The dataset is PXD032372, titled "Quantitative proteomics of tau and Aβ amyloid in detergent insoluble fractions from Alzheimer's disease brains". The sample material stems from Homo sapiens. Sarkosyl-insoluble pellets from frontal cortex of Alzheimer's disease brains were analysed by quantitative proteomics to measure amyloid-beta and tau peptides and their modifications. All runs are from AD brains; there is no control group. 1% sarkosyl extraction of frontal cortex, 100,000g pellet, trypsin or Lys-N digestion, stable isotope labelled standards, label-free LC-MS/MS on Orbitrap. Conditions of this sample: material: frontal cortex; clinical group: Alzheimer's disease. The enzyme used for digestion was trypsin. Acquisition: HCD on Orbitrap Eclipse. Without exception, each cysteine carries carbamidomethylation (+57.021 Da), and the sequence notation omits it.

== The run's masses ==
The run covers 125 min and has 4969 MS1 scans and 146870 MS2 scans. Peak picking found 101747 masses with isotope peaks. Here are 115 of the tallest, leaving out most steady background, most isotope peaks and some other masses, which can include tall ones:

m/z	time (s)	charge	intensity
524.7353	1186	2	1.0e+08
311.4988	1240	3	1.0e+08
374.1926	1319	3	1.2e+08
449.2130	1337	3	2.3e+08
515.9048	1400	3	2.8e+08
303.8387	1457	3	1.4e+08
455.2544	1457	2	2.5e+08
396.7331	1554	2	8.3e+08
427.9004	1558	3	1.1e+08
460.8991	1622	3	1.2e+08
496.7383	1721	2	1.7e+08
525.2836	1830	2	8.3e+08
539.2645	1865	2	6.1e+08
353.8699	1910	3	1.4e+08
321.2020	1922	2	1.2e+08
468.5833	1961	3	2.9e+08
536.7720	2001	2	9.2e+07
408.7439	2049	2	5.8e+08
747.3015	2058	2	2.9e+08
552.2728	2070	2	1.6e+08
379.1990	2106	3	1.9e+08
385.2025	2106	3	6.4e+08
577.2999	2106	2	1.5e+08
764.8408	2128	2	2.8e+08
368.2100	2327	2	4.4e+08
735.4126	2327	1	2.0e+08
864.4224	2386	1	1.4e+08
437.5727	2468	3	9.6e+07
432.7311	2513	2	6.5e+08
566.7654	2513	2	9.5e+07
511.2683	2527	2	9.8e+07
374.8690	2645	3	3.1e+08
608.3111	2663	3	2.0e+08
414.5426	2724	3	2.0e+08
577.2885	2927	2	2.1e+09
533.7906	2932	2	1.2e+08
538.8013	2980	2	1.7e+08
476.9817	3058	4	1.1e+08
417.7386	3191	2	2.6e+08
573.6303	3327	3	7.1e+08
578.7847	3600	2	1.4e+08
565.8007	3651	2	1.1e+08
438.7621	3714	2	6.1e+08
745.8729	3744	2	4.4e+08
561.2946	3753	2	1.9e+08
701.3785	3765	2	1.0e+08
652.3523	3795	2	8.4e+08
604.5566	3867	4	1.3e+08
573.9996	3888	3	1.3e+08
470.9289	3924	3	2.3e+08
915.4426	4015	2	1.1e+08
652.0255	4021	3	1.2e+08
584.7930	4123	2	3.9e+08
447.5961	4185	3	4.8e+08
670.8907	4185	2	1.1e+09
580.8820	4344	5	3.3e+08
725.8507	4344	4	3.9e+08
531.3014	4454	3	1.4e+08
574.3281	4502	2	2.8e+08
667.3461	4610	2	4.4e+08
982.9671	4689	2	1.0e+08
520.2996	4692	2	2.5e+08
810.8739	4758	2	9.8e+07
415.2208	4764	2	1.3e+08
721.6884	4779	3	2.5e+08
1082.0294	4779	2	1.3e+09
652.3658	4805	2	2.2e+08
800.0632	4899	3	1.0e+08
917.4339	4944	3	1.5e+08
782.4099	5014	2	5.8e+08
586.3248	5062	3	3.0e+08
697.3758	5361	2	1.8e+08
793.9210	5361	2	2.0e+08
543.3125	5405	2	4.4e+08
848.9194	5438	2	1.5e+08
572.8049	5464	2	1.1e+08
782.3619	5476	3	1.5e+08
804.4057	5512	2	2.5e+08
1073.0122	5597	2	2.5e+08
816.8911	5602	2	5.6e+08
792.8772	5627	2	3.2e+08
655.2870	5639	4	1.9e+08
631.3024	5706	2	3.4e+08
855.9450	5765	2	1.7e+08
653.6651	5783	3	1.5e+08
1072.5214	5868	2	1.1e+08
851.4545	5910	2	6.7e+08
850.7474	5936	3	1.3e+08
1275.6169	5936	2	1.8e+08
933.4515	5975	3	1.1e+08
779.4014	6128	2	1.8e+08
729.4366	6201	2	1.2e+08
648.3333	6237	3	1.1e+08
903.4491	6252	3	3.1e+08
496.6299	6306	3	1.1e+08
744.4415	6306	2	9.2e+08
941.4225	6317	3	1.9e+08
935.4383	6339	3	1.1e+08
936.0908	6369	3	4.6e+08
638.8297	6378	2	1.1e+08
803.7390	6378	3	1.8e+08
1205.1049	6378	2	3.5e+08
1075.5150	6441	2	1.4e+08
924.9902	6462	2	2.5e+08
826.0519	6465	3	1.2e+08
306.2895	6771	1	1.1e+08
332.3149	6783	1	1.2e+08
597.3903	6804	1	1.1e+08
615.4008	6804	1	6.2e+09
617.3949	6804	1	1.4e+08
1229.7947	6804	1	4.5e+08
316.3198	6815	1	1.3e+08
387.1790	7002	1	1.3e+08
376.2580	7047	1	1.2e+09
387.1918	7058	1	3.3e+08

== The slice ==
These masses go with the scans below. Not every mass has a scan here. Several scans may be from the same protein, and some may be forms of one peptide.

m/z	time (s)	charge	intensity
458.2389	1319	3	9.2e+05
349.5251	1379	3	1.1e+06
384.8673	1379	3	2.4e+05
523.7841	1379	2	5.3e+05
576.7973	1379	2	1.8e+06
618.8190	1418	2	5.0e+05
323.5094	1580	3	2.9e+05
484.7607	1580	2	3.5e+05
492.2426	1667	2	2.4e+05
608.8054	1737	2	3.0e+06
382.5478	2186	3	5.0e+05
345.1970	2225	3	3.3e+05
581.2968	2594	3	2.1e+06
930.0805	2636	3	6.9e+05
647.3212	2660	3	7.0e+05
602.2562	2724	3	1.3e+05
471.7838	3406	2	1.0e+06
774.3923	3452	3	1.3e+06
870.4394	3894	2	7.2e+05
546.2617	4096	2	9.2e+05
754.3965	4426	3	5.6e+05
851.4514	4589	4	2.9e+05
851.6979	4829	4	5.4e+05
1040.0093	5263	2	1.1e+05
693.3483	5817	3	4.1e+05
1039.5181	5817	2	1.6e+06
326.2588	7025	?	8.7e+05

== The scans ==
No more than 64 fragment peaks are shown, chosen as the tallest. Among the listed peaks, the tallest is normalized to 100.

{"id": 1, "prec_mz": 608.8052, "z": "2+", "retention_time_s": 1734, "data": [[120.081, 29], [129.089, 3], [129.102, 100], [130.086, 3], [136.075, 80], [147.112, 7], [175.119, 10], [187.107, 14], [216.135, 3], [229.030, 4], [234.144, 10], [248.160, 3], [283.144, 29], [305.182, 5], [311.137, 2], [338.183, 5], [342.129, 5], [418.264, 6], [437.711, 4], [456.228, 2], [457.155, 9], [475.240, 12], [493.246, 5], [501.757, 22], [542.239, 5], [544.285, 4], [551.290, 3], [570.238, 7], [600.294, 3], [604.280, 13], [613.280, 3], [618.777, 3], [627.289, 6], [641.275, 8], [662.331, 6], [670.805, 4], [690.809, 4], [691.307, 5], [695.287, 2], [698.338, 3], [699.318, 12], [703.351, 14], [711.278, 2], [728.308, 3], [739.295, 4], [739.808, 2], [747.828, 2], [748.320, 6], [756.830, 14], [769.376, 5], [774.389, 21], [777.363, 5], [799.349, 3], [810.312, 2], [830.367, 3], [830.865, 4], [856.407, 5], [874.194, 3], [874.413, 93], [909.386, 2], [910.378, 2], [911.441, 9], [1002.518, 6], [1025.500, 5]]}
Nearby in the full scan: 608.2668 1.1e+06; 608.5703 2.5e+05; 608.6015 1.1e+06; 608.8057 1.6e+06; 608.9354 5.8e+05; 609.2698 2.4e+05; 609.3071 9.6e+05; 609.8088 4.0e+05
Rank 1: DVKPDEDLASK [very high, 99%]
Fragment assignments:
y1 +K: 147.112
y2 +S: 234.144
y3 +A: 305.182
y4 +L: 418.264
y6 +ED: 662.331
y7 +D: 777.363
y8 +P: 874.413
y8^2: 437.711
y9 +K: 1002.518
y9^2: 501.757
y10^2 +V: 551.290
b7: 799.349
y1-H2O: 129.102
y1-NH3: 130.086
y2-H2O: 216.135
y8-H2O: 856.407
y9-NH3^2: 493.246
a2: 187.107
precursor-NH3^2: 600.294
int(PDE): 342.129
int(PDED): 457.155
int(PDEDL): 570.238
int(PDEDLA): 641.275
Probably mixed in: YFDGSGGNNHAVEHYR [z=3] - y1 175.119, b2 311.137, y2 338.183, y3 475.240, y4 604.280, y5 703.351, y6 774.389, y7 911.441

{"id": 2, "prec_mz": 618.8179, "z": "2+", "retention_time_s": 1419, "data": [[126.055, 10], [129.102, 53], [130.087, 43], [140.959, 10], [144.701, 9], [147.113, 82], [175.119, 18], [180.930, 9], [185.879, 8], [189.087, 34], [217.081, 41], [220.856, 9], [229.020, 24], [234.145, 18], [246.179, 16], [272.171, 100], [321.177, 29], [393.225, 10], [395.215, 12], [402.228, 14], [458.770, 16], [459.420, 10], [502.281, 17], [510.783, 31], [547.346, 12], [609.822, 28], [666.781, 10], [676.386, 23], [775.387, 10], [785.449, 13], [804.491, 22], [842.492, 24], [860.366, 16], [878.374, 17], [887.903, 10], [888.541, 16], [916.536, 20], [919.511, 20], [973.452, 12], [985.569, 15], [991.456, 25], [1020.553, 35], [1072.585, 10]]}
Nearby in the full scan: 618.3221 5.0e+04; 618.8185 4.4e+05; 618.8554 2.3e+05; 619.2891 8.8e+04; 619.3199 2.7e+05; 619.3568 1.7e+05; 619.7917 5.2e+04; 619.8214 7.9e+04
Rank 1: SETDKETSLVK [very high, 99%]
Fragment assignments:
y1 +K: 147.113
y2 +V: 246.179
y5 +TSL: 547.346
y6 +E: 676.386
y7 +K: 804.491
y8 +D: 919.511
y9 +T: 1020.553
y9^2: 510.783
b2 +SE: 217.081
b8: 878.374
b9 +L: 991.456
y1-H2O: 129.102
y1-NH3: 130.087
b8-H2O: 860.366
b9-H2O: 973.452
a2: 189.087
precursor-H2O^2: 609.822

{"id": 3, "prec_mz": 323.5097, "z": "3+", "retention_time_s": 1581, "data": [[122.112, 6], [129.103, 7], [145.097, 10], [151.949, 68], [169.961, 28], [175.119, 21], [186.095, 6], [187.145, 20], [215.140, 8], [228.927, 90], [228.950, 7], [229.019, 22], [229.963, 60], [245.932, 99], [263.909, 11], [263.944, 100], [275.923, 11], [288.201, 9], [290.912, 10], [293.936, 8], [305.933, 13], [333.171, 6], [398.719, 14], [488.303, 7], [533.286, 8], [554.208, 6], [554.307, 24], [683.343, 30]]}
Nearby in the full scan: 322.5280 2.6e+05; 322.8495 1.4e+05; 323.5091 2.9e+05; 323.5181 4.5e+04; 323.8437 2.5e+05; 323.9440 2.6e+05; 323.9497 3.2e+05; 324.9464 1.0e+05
Rank 1: ATLEEHLR [very high, 99%]
Fragment assignments:
y1 +R: 175.119
y2 +L: 288.201
y4 +EH: 554.307
y5 +E: 683.343
y6^2 +L: 398.719
y5-H2O^2: 333.171
a2: 145.097

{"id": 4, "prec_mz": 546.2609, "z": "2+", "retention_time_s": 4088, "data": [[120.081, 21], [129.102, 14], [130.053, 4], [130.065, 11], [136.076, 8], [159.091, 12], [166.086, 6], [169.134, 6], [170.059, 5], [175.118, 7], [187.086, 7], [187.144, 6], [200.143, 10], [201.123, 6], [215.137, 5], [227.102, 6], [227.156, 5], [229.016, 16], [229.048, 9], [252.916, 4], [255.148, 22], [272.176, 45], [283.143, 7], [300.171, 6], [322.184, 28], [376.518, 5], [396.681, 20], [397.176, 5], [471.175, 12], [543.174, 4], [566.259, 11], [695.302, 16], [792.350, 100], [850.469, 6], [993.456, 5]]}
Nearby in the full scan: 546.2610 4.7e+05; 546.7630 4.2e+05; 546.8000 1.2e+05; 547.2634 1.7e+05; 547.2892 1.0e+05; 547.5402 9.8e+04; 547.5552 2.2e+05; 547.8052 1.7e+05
Rank 1: WLPEEDFR [very high, 99%]
Fragment assignments:
y1 +R: 175.118
y2 +F: 322.184
y4 +ED: 566.259
y5 +E: 695.302
y6 +P: 792.350
y6^2: 396.681
b2 +WL: 300.171
a2: 272.176
int(PE): 227.102
int(PEED): 471.175
immonium F: 120.081
immonium W: 159.091

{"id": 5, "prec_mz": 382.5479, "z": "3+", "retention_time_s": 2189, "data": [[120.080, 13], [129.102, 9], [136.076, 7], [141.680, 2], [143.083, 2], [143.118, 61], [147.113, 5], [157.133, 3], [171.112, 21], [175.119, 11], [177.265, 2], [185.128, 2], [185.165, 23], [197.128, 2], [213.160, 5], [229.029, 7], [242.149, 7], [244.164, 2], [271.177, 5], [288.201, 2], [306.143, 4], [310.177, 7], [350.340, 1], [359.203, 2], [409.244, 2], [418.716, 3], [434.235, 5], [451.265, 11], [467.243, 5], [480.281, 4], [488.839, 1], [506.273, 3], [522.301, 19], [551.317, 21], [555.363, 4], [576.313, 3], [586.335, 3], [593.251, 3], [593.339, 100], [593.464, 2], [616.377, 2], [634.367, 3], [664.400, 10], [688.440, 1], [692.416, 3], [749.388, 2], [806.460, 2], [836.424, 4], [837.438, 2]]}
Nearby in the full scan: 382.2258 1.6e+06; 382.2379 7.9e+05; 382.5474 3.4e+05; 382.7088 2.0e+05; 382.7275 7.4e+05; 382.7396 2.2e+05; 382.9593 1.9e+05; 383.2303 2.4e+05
Rank 1: LVPSDKFSPR [very high, 99%]
Fragment assignments:
y1 +R: 175.119
y3 +SP: 359.203
y4 +F: 506.273
y5 +K: 634.367
y6 +D: 749.388
y7 +S: 836.424
y7^2: 418.716
y8^2 +P: 467.243
b2 +LV: 213.160
a2: 185.165
immonium F: 120.080

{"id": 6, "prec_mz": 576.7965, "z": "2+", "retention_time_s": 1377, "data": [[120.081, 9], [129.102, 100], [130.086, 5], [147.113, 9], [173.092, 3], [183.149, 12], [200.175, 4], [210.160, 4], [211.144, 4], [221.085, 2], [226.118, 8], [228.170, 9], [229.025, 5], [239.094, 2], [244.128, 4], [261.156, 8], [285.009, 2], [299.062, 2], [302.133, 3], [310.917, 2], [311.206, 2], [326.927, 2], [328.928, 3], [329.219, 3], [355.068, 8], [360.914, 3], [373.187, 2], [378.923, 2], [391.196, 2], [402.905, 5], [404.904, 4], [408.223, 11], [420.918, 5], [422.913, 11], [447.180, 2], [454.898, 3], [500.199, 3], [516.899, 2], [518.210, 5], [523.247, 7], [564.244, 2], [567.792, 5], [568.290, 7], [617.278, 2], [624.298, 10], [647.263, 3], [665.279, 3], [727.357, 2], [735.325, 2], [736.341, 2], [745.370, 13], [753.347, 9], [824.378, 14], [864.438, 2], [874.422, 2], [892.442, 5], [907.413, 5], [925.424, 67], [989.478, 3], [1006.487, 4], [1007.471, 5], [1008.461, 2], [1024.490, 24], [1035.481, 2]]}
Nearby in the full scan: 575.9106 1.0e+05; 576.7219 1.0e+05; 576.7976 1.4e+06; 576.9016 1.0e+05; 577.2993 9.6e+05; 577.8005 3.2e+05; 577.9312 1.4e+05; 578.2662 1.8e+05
Rank 1: KVTAETDFNK [very high, 99%]
Fragment assignments:
y1 +K: 147.113
y2 +N: 261.156
y3 +F: 408.223
y4 +D: 523.247
y5 +T: 624.298
y6 +E: 753.347
y7 +A: 824.378
y8 +T: 925.424
y9 +V: 1024.490
b2 +KV: 228.170
b3 +T: 329.219
b7: 745.370
b7^2: 373.187
b8 +F: 892.442
b9 +N: 1006.487
y1-H2O: 129.102
y1-NH3: 130.086
y2-NH3: 244.128
y3-NH3: 391.196
y6-H2O: 735.325
y8-H2O: 907.413
y9-NH3: 1007.471
b2-H2O: 210.160
b2-NH3: 211.144
b3-H2O: 311.206
b7-H2O: 727.357
b8-H2O: 874.422
a2: 200.175
precursor-H2O^2: 567.792
precursor-NH3^2: 568.290
int(TA): 173.092
int(TAE): 302.133
immonium F: 120.081

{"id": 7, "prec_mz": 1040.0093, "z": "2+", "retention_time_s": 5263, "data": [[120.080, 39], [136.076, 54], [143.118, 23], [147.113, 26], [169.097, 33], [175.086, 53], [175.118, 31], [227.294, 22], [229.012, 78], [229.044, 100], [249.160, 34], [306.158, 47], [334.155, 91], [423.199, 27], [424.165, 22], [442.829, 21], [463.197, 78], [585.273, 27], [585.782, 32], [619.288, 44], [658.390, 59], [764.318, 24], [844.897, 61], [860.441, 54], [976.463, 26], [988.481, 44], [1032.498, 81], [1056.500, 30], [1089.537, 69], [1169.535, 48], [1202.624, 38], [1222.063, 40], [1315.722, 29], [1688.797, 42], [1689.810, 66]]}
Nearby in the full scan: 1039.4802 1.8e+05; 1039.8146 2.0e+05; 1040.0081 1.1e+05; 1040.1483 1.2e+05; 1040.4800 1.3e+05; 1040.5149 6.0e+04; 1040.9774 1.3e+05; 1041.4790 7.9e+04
Rank 1: YLNDEELITQQLN(deam)DLEK [high, 90%]
Fragment assignments:
y1 +K: 147.113
y5: 619.288
y7 +QL: 860.441
y8 +Q: 988.481
y9 +T: 1089.537
y10 +I: 1202.624
y11 +L: 1315.722
y14 +DEE: 1688.797
b6: 764.318
a2: 249.160
immonium Y: 136.076
y14 M+1: 1689.810

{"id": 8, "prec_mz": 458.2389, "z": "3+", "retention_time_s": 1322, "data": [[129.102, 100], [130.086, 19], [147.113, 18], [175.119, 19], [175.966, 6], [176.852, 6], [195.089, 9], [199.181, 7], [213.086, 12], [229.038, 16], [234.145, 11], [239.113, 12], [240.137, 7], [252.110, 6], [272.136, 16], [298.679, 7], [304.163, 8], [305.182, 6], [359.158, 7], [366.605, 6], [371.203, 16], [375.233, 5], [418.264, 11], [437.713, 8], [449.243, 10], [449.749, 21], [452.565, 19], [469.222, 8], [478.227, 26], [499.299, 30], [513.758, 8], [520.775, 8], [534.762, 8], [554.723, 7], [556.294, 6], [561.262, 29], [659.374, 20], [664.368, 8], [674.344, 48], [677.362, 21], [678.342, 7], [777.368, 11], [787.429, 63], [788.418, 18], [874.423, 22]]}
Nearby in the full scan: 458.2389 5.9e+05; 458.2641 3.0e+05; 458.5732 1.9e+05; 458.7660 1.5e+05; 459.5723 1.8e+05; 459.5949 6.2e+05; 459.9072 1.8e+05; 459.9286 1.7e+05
Relative to scan 1, the neutral mass is about 156.10 Da heavier. The peaks in common include that scan's y1, y2, y3, y4, y7, y8 and y8^2.
Rank 1: RDVKPDEDLASK [very high, 99%]
Fragment assignments:
y1 +K: 147.113
y2 +S: 234.145
y3 +A: 305.182
y4 +L: 418.264
y7 +DED: 777.368
y8 +P: 874.423
y8^2: 437.713
b2 +RD: 272.136
b3 +V: 371.203
b4 +K: 499.299
b5^2 +P: 298.679
b8^2 +DED: 478.227
b9^2 +L: 534.762
y1-H2O: 129.102
y1-NH3: 130.086
b8-H2O^2: 469.222
precursor-NH3^3: 452.565

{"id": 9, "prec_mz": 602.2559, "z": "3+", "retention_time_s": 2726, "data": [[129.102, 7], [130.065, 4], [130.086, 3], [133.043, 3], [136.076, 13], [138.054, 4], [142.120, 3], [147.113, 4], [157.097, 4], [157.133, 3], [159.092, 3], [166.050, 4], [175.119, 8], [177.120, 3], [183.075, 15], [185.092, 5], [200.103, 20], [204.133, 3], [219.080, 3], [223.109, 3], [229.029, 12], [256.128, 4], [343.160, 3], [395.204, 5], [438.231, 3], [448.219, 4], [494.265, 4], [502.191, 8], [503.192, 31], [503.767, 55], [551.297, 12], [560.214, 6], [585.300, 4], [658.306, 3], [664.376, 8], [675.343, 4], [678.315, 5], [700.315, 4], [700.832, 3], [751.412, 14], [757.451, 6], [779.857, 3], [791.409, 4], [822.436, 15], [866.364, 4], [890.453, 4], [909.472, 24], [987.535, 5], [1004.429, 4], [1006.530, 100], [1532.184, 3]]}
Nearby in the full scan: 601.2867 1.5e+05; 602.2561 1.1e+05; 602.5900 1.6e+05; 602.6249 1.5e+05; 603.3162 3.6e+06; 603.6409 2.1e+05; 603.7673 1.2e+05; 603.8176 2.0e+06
Rank 1: SCASPLWHCDQVCGK [moderate, 75%]; or none of these [very low, 25%]
Fragment assignments:
y1 +K: 147.113
y2 +G: 204.133
y11^2: 700.315
b5: 503.192
y1-H2O: 129.102
y1-NH3: 130.086
immonium C(cam): 133.043
immonium W: 159.092

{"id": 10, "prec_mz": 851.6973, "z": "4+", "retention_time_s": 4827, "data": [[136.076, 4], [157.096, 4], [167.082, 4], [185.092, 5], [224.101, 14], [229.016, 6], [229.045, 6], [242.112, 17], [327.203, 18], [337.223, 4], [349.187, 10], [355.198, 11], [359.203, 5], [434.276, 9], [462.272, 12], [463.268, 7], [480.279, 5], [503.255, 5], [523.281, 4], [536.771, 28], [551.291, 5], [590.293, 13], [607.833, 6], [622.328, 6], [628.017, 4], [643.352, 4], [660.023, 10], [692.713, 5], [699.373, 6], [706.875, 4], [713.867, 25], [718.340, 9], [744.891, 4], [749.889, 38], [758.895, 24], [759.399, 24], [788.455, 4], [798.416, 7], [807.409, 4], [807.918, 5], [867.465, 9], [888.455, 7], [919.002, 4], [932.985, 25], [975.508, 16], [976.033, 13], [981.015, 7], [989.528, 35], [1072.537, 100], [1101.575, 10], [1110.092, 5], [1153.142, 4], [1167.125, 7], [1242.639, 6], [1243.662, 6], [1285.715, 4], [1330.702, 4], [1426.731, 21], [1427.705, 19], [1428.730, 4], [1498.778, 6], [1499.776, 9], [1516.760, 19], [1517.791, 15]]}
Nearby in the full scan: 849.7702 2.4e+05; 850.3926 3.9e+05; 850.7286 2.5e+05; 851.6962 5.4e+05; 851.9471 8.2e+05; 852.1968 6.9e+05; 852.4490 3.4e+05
Rank 1: RLN(deam)NLSPAPHLASGSPPPGLPSGLPSGLQSGSPSR [low, 50%]; or RLNN(deam)LSPAPHLASGSPPPGLPSGLPSGLQSGSPSR [low, 45%]
Fragment assignments (best match):
y3 +PSR: 359.203
y5 +GS: 503.255
y6 +S: 590.293
y7 +Q: 718.340
y9 +GL: 888.455
y11 +PS: 1072.537
y11^2: 536.771
y13 +GL: 1242.639
y15 +PS: 1426.731
y15^2: 713.867
b6: 699.373
b8 +PA: 867.465
b10 +PH: 1101.575
b10^2: 551.291
b11^2 +L: 607.833
b12^2 +A: 643.352
b15^2 +SGS: 758.895
b19^2: 932.985
b19^3: 622.328
b20^2 +L: 989.528
b20^3: 660.023
b23^2 +PSG: 1110.092
b15-H2O: 1498.778
b15-H2O^2: 749.889
b16-H2O^2: 798.416
b20-NH3^2: 981.015
int(SP-CO): 157.096
int(SP-H2O): 167.082
int(SP): 185.092
int(GSP-H2O): 224.101
int(GSP): 242.112
int(PPPG): 349.187
int(GLPS): 355.198
int(PPPGL): 462.272
b15^2 M+1: 759.399
b15-H2O M+1: 1499.776

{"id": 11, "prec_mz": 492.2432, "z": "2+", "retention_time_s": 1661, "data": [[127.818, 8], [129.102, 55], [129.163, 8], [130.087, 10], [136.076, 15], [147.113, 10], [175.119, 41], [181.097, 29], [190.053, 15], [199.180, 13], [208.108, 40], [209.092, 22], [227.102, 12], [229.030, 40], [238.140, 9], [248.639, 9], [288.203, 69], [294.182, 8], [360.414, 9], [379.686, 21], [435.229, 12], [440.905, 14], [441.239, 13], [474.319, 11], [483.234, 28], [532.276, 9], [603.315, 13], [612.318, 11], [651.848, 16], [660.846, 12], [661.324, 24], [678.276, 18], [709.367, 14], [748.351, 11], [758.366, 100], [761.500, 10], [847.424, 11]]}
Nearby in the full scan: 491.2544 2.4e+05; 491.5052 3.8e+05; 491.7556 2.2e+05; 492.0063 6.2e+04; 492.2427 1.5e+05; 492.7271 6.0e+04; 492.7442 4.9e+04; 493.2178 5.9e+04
Rank 1: QPPEEDLR [very high, 98%]
Fragment assignments:
y1 +R: 175.119
y2 +L: 288.203
y4 +ED: 532.276
y5 +E: 661.324
y6 +P: 758.366
y6^2: 379.686
b2-H2O: 208.108
b2-NH3: 209.092
b6-H2O: 678.276
precursor-H2O^2: 483.234
int(PE): 227.102

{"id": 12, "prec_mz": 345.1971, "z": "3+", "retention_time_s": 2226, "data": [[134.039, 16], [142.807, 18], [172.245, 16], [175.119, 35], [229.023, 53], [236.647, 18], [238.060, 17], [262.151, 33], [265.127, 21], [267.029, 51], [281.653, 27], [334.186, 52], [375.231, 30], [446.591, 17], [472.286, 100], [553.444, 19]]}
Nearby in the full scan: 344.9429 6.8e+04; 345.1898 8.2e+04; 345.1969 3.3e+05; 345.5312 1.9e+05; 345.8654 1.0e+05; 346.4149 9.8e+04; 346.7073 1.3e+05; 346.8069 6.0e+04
Rank 1: PVHIDPISR [very high, 99%]
Fragment assignments:
y1 +R: 175.119
y2 +S: 262.151
y3 +I: 375.231
y4 +P: 472.286
y4^2: 236.647
b3 +PVH: 334.186
b5^2 +ID: 281.653

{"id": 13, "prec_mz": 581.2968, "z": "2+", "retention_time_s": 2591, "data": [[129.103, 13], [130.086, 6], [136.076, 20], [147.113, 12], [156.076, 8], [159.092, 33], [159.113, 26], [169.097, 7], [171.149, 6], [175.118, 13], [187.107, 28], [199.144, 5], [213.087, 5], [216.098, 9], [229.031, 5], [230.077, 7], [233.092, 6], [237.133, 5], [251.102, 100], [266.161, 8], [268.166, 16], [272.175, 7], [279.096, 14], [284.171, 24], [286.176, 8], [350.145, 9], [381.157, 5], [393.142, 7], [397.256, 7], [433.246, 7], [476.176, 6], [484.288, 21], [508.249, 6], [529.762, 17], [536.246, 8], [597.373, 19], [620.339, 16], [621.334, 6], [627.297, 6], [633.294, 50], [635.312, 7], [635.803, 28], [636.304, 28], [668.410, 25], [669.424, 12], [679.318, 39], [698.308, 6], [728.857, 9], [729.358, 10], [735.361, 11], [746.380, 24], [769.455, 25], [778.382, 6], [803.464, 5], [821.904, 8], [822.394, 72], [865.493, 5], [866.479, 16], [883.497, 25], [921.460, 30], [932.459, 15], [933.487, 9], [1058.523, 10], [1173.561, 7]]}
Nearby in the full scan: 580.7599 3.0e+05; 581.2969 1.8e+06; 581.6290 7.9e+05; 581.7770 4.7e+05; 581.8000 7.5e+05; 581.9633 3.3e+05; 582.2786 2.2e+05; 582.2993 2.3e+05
Rank 1: DYNTALSLHK [very high, 99%]
Fragment assignments:
y1 +K: 147.113
y2 +H: 284.171
y3 +L: 397.256
y4 +S: 484.288
y5 +L: 597.373
y6 +A: 668.410
y7 +T: 769.455
y8 +N: 883.497
b2 +DY: 279.096
b3 +N: 393.142
b9^2: 508.249
y1-H2O: 129.103
y1-NH3: 130.086
y2-H2O: 266.161
y8-H2O: 865.493
y8-NH3: 866.479
y8-H2O^2: 433.246
b4-H2O: 476.176
a2: 251.102
immonium Y: 136.076
Probably mixed in: VSVVSPDHVSDSTVSAR [z=3] - y1 175.118, b2 187.107, b3 286.176, y6 620.339, y7 735.361, y8 822.394, y9 921.460, y10 1058.523

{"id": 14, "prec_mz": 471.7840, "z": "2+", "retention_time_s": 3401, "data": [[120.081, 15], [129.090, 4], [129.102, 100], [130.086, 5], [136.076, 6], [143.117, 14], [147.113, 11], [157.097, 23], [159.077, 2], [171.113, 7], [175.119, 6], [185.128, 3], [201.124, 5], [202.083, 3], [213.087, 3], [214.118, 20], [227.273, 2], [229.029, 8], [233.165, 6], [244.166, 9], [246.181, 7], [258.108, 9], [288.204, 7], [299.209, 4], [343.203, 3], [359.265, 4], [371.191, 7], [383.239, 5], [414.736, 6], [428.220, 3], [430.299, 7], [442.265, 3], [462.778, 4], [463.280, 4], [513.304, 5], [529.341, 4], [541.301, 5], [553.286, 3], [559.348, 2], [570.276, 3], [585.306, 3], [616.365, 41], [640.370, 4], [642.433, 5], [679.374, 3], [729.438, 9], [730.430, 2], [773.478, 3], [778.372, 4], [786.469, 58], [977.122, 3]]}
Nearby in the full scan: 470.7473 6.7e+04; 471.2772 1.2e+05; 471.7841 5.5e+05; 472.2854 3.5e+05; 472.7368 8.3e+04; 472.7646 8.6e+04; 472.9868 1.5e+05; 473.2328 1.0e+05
Rank 1: GVGLGEALVK [very high, 99%]
Fragment assignments:
y1 +K: 147.113
y2 +V: 246.181
y3 +L: 359.265
y4 +A: 430.299
y5 +E: 559.348
y6 +G: 616.365
y8 +GL: 786.469
b2 +GV: 157.097
b3 +G: 214.118
y1-NH3: 130.086
b8-H2O: 679.374
a2: 129.102
precursor-H2O^2: 462.778
int(GL-CO): 143.117
int(GL): 171.113
int(AL): 185.128
int(GEA): 258.108
int(LGEA): 371.191
precursor-H2O^2 M+1: 463.280

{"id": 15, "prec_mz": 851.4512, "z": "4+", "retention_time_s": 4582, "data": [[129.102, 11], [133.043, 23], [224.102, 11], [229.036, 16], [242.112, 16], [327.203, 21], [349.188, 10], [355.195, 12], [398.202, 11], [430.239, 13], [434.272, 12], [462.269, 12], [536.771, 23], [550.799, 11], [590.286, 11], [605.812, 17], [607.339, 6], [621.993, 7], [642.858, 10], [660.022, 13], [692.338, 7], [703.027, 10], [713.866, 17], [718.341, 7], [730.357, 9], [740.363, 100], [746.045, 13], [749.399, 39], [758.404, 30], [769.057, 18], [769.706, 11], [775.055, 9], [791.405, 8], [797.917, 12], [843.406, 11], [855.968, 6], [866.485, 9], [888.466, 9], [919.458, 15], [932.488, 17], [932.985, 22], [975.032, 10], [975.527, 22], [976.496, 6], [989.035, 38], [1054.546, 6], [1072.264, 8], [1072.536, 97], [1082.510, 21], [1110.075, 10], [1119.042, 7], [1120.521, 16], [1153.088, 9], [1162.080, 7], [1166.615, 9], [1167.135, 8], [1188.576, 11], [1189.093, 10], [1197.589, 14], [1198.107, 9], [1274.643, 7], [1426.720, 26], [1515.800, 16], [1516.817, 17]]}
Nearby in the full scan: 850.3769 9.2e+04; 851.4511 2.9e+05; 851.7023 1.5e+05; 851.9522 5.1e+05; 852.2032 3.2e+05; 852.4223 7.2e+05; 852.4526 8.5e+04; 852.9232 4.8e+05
Rank 1: RLNNLSPAPHLASGSPPPGLPSGLPSGLQSGSPSR [high, 90%]
Fragment assignments:
y6: 590.286
y7 +Q: 718.341
y11: 1072.536
y11^2: 536.771
y15: 1426.720
y15^2: 713.866
b8: 866.485
b10^2 +PH: 550.799
b11^2 +L: 607.339
b12^2 +A: 642.858
b15 +SGS: 1515.800
b15^2: 758.404
b19^2: 932.488
b19^3: 621.993
b20^2 +L: 989.035
b15-H2O^2: 749.399
b16-H2O^2: 797.917
int(GSP-H2O): 224.102
int(GSP): 242.112
int(PPPG): 349.188
int(GLPS): 355.195
int(PPPGL): 462.269
b19^2 M+1: 932.985

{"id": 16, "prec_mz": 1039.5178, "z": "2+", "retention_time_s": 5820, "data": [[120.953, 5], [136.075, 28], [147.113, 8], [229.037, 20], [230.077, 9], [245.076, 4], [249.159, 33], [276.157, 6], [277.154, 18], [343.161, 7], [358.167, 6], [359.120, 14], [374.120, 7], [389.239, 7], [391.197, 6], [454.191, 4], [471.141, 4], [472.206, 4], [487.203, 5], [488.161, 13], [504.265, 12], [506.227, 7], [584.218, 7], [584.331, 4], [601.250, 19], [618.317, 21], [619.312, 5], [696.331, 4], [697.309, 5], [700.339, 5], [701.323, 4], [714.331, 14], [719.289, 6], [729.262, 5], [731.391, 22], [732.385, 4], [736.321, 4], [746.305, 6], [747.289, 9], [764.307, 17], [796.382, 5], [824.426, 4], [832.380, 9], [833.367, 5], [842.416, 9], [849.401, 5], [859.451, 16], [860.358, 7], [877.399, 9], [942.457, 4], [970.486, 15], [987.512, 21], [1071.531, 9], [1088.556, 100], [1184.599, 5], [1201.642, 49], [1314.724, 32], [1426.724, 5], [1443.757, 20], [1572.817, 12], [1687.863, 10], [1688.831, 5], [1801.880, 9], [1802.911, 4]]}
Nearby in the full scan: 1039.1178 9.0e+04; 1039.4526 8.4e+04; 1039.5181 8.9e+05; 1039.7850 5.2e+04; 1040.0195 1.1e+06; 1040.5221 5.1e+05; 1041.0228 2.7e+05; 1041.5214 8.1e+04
Relative to scan 7, the neutral mass is about 0.98 Da lighter. Shared peaks include that scan's b6 and y1. Shifted by that mass: that scan's y5 to 618.317, y7 to 859.451, y8 to 987.512, y9 to 1088.556, y10 to 1201.642.
Rank 1: YLNDEELITQQLNDLEK [very high, 99%]
Fragment assignments:
y1 +K: 147.113
y2 +E: 276.157
y3 +L: 389.239
y4 +D: 504.265
y5 +N: 618.317
y6 +L: 731.391
y7 +Q: 859.451
y8 +Q: 987.512
y9 +T: 1088.556
y10 +I: 1201.642
y11 +L: 1314.724
y12 +E: 1443.757
y13 +E: 1572.817
y15 +ND: 1801.880
b2 +YL: 277.154
b3 +N: 391.197
b4 +D: 506.227
b6 +EE: 764.307
b7 +L: 877.399
y7-NH3: 842.416
y8-NH3: 970.486
y9-NH3: 1071.531
y10-NH3: 1184.599
y12-NH3: 1426.724
b6-H2O: 746.305
b6-NH3: 747.289
b7-NH3: 860.358
a2: 249.159
a7: 849.401
int(ND): 230.077
int(DE): 245.076
int(LND): 343.161
int(NDE): 359.120
int(DEE): 374.120
int(LNDE): 472.206
int(DEEL): 487.203
int(NDEE): 488.161
immonium Y: 136.075

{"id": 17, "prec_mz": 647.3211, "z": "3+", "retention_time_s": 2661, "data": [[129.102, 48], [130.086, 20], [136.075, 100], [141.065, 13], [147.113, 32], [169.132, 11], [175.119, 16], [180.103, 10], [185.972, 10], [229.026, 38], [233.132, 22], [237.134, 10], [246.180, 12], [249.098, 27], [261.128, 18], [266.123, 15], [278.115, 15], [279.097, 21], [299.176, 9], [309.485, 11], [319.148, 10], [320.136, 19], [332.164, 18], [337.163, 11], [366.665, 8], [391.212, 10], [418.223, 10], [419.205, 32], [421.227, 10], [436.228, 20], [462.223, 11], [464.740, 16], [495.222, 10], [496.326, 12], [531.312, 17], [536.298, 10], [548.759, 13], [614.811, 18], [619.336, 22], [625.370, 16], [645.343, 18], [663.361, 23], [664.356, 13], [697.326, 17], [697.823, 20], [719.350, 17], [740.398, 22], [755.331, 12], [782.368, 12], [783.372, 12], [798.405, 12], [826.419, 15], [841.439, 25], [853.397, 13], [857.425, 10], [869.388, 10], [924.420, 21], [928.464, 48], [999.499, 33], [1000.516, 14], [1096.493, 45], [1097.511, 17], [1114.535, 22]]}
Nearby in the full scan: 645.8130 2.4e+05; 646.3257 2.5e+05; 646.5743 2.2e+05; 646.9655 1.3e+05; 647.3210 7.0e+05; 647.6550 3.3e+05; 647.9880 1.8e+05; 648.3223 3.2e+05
Rank 1: QHAVINYDASTDEHLVK [very high, 99%]
Fragment assignments:
y1 +K: 147.113
y2 +V: 246.180
y4 +HL: 496.326
y5 +E: 625.370
y6 +D: 740.398
y7 +T: 841.439
y7^2: 421.227
y8 +S: 928.464
y8^2: 464.740
y9 +A: 999.499
y10 +D: 1114.535
b2 +QH: 266.123
b3 +A: 337.163
b4 +V: 436.228
b6 +IN: 663.361
b7 +Y: 826.419
y1-H2O: 129.102
y1-NH3: 130.086
y10-NH3: 1097.511
y10-H2O^2: 548.759
b2-NH3: 249.098
b3-H2O: 319.148
b3-NH3: 320.136
b4-H2O: 418.223
b4-NH3: 419.205
b5-H2O: 531.312
b6-H2O: 645.343
b8-NH3: 924.420
b8-H2O^2: 462.223
int(NY): 278.115
int(YD): 279.097
int(DEHL): 495.222
immonium Y: 136.075

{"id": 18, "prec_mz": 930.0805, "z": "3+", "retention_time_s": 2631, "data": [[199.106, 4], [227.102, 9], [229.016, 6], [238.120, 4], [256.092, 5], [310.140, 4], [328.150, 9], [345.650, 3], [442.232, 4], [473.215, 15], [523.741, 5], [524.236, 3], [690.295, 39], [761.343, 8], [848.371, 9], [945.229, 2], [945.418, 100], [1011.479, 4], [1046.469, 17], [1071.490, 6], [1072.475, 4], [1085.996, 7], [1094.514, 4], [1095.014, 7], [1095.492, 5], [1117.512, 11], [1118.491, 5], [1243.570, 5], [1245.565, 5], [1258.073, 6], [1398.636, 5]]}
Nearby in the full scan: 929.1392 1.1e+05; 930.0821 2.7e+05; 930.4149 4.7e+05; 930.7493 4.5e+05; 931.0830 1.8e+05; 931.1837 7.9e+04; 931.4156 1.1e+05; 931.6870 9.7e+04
Rank 1: GSEPETPSEKIEGSN(deam)GAATPSAPCGSGGR [high, 90%]
Fragment assignments:
y7: 690.295
y7^2: 345.650
y8 +A: 761.343
y9 +S: 848.371
y10 +P: 945.418
y10^2: 473.215
y11 +T: 1046.469
y11^2: 523.741
y12 +A: 1117.512
y14 +GA: 1245.565
y23^2: 1094.514
y26^2 +PET: 1258.073
y23-NH3^2: 1085.996
b3-H2O: 256.092
int(TP): 199.106
int(EP): 227.102
int(PET-H2O): 310.140
int(PET): 328.150
int(PSEK): 442.232
y23^2 M+1: 1095.014

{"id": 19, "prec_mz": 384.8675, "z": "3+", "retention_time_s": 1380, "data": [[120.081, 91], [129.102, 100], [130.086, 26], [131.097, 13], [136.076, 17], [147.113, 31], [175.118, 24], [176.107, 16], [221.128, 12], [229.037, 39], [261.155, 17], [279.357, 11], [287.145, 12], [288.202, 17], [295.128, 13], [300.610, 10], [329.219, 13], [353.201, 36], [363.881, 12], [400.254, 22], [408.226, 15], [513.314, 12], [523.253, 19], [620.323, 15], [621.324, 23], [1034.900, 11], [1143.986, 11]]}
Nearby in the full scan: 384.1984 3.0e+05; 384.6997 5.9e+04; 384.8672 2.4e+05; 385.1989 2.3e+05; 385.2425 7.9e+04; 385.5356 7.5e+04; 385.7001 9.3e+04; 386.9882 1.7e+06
Same neutral mass as scan 6, at another charge and at about the same time. Recurring here: that scan's b3, y1, y2, y3 and y4.
Rank 1: KVTAETDFNK [very high, 99%]
Fragment assignments:
y1 +K: 147.113
y2 +N: 261.155
y3 +F: 408.226
y4 +D: 523.253
b3 +KVT: 329.219
b4 +A: 400.254
y1-H2O: 129.102
y1-NH3: 130.086
immonium F: 120.081

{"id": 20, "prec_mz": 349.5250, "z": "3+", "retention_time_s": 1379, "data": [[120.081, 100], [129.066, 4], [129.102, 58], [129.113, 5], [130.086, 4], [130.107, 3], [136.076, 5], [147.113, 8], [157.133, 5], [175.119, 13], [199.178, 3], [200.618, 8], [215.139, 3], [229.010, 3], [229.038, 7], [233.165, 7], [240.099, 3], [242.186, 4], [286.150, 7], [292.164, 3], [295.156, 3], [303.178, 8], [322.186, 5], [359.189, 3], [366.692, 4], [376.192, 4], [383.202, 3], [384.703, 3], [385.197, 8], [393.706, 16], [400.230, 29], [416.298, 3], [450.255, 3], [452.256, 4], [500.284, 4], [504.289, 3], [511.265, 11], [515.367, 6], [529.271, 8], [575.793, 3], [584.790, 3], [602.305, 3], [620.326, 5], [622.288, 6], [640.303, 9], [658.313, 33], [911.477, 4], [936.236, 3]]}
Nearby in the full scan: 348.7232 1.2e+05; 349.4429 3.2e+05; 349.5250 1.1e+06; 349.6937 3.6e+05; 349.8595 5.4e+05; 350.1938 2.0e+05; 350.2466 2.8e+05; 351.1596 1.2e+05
Rank 1: FLKEEPQR [very high, 99%]
Fragment assignments:
y1 +R: 175.119
y2 +Q: 303.178
y3 +P: 400.230
y3^2: 200.618
y4 +E: 529.271
y5 +E: 658.313
y6^2 +K: 393.706
y7^2 +L: 450.255
y2-NH3: 286.150
y3-NH3: 383.202
y4-H2O: 511.265
y5-H2O: 640.303
y6-H2O^2: 384.703
y6-NH3^2: 385.197
b4-H2O: 500.284
a2: 233.165
int(LK): 242.186
immonium F: 120.081
immonium R: 129.113

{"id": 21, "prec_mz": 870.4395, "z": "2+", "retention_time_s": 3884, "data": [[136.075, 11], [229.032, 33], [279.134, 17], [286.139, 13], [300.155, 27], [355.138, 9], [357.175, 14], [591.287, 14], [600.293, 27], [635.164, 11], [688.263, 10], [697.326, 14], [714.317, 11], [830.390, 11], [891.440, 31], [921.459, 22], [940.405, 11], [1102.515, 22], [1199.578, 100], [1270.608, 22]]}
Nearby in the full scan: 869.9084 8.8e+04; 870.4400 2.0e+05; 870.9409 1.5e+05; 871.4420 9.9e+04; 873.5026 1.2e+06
Rank 1: LADVAAPPGGPPPPHSPY [high, 90%]
Fragment assignments:
y2 +PY: 279.134
y6: 697.326
y8 +PP: 891.440
y11 +PGG: 1102.515
y12 +P: 1199.578
y12^2: 600.293
y13 +A: 1270.608
b3 +LAD: 300.155
y12-H2O^2: 591.287
int(ADV): 286.139
int(ADVA): 357.175
immonium Y: 136.075

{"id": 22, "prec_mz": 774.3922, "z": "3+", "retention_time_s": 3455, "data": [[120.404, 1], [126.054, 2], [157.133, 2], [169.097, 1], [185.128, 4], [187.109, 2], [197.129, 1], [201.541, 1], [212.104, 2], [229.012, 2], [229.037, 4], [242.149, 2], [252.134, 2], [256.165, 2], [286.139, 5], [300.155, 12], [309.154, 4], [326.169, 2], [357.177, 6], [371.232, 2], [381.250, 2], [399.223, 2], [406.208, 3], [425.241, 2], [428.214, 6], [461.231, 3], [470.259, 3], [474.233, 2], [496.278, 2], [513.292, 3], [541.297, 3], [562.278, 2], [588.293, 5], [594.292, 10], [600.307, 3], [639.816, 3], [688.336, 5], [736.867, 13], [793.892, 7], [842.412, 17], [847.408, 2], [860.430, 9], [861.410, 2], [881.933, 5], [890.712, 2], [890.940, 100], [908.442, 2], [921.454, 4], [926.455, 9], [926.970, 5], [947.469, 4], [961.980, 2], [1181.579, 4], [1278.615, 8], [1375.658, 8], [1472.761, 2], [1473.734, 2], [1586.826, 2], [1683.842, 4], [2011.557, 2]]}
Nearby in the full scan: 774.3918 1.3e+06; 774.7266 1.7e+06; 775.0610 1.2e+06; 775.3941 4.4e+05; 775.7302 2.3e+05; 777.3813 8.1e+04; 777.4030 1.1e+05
Compared with scan 21, the neutral mass is about 581.29 Da heavier. Shared peaks include that scan's b3. Shifted by that mass, divided by the ion's charge: scan 21's y2 to 860.430 (y8 here), y6 to 1278.615 (y12 here), y11 to 1683.842 (y17 here), y12^2 to 890.940 (y18^2 here).
Rank 1: LADVAAPPGGPPPPHSPYSGPPSR [very high, 99%]
Fragment assignments:
y6: 600.307
y8 +PY: 860.430
y9 +S: 947.469
y9^2: 474.233
y11 +PH: 1181.579
y12 +P: 1278.615
y12^2: 639.816
y13 +P: 1375.658
y13^2: 688.336
y14^2 +P: 736.867
y16^2 +GG: 793.892
y17 +P: 1683.842
y17^2: 842.412
y18^2 +P: 890.940
y19^2 +A: 926.455
y20^2 +A: 961.980
b2 +LA: 185.128
b3 +D: 300.155
b4 +V: 399.223
b5 +A: 470.259
b6 +A: 541.297
y18-H2O^2: 881.933
a2: 157.133
int(AP): 169.097
int(PGG): 212.104
int(VAA): 242.149
int(PPG): 252.134
int(ADV): 286.139
int(PPGG): 309.154
int(ADVA): 357.177
int(PPGGP): 406.208

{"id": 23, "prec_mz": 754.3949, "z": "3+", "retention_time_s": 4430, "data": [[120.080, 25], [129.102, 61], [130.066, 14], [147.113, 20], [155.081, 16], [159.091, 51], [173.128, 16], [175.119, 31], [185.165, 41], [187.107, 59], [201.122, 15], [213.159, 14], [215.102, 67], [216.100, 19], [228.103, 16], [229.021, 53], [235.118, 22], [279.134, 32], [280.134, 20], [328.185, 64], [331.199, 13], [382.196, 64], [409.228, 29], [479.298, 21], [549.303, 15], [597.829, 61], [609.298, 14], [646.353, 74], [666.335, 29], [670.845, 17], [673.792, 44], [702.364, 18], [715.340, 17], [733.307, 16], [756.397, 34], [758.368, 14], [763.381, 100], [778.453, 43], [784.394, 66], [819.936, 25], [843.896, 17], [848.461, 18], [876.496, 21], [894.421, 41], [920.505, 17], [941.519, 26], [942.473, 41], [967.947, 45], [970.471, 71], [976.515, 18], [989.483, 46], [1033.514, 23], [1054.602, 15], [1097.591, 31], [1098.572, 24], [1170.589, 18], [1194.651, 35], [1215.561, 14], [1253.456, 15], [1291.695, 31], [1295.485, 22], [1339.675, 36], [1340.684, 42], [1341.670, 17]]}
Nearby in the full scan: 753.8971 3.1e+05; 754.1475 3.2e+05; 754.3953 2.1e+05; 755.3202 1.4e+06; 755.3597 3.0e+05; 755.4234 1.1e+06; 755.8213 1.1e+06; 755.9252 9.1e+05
Rank 1: RQVDEGVWPPPNNLLSQSPK [high, 90%]
Fragment assignments:
y1 +K: 147.113
y3 +SP: 331.199
y10: 1097.591
y10^2: 549.303
y11 +P: 1194.651
y11^2: 597.829
y12 +P: 1291.695
y12^2: 646.353
y19^3: 702.364
b7: 784.394
b8 +W: 970.471
y1-H2O: 129.102
a7: 756.397
a8: 942.473
immonium W: 159.091

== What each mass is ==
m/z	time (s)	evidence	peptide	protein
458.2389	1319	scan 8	RDVKPDEDLASK	SRCIN1
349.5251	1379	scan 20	FLKEEPQR	SRCIN1
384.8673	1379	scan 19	KVTAETDFNK	SRCIN1
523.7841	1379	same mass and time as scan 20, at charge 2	FLKEEPQR	SRCIN1
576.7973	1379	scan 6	KVTAETDFNK	SRCIN1
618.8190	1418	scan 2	SETDKETSLVK	CEP170
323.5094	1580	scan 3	ATLEEHLR	CEP170
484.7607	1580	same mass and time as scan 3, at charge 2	ATLEEHLR	CEP170
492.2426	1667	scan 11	QPPEEDLR	RBM12B
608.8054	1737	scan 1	DVKPDEDLASK	SRCIN1
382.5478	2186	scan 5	LVPSDKFSPR	CEP170
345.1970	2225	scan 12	PVHIDPISR	RBM12B
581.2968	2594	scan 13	DYNTALSLHK	RBM12B
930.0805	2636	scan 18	GSEPETPSEKIEGSN(deam)GAATPSAPCGSGGR	SRCIN1
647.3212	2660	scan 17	QHAVINYDASTDEHLVK	CEP170
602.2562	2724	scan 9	SCASPLWHCDQVCGK (uncertain)	NFXL1, if the peptide is right
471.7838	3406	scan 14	GVGLGEALVK	RBM12B
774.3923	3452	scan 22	LADVAAPPGGPPPPHSPYSGPPSR	SRCIN1
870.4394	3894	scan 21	LADVAAPPGGPPPPHSPY	SRCIN1
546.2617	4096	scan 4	WLPEEDFR	RBM12B
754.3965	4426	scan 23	RQVDEGVWPPPNNLLSQSPK	SRCIN1
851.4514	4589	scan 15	RLNNLSPAPHLASGSPPPGLPSGLPSGLQSGSPSR	SRCIN1
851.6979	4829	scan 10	RLN(deam)NLSPAPHLASGSPPPGLPSGLPSGLQSGSPSR (site uncertain)	SRCIN1
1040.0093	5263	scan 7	YLNDEELITQQLN(deam)DLEK	SRCIN1
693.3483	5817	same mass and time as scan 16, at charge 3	YLNDEELITQQLNDLEK	SRCIN1
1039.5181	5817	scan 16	YLNDEELITQQLNDLEK	SRCIN1
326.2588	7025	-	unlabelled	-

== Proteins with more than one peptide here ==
- Scans 1, 6, 7, 8, 10, 15, 16, 18, 19, 20, 21, 22 and 23: 10 peptides of SRC kinase signaling inhibitor 1 (SRCIN1, Q9C0H9). These scans cover residues 293-327, 372-383, 478-501, 591-619, 722-738, 800-807 and 827-856 of its 1183 residues.
- Scans 2, 3, 5 and 17: 4 peptides of Centrosomal protein of 170 kDa (CEP170, Q5SW79). These scans cover residues 42-58, 394-401, 732-742 and 1191-1200 of its 1584 residues.
- Scans 4, 11, 12, 13 and 14: 5 peptides of RNA-binding protein 12B (RBM12B, Q8IXT5). These scans cover residues 336-345, 352-360, 438-447 and 653-668 of its 1001 residues.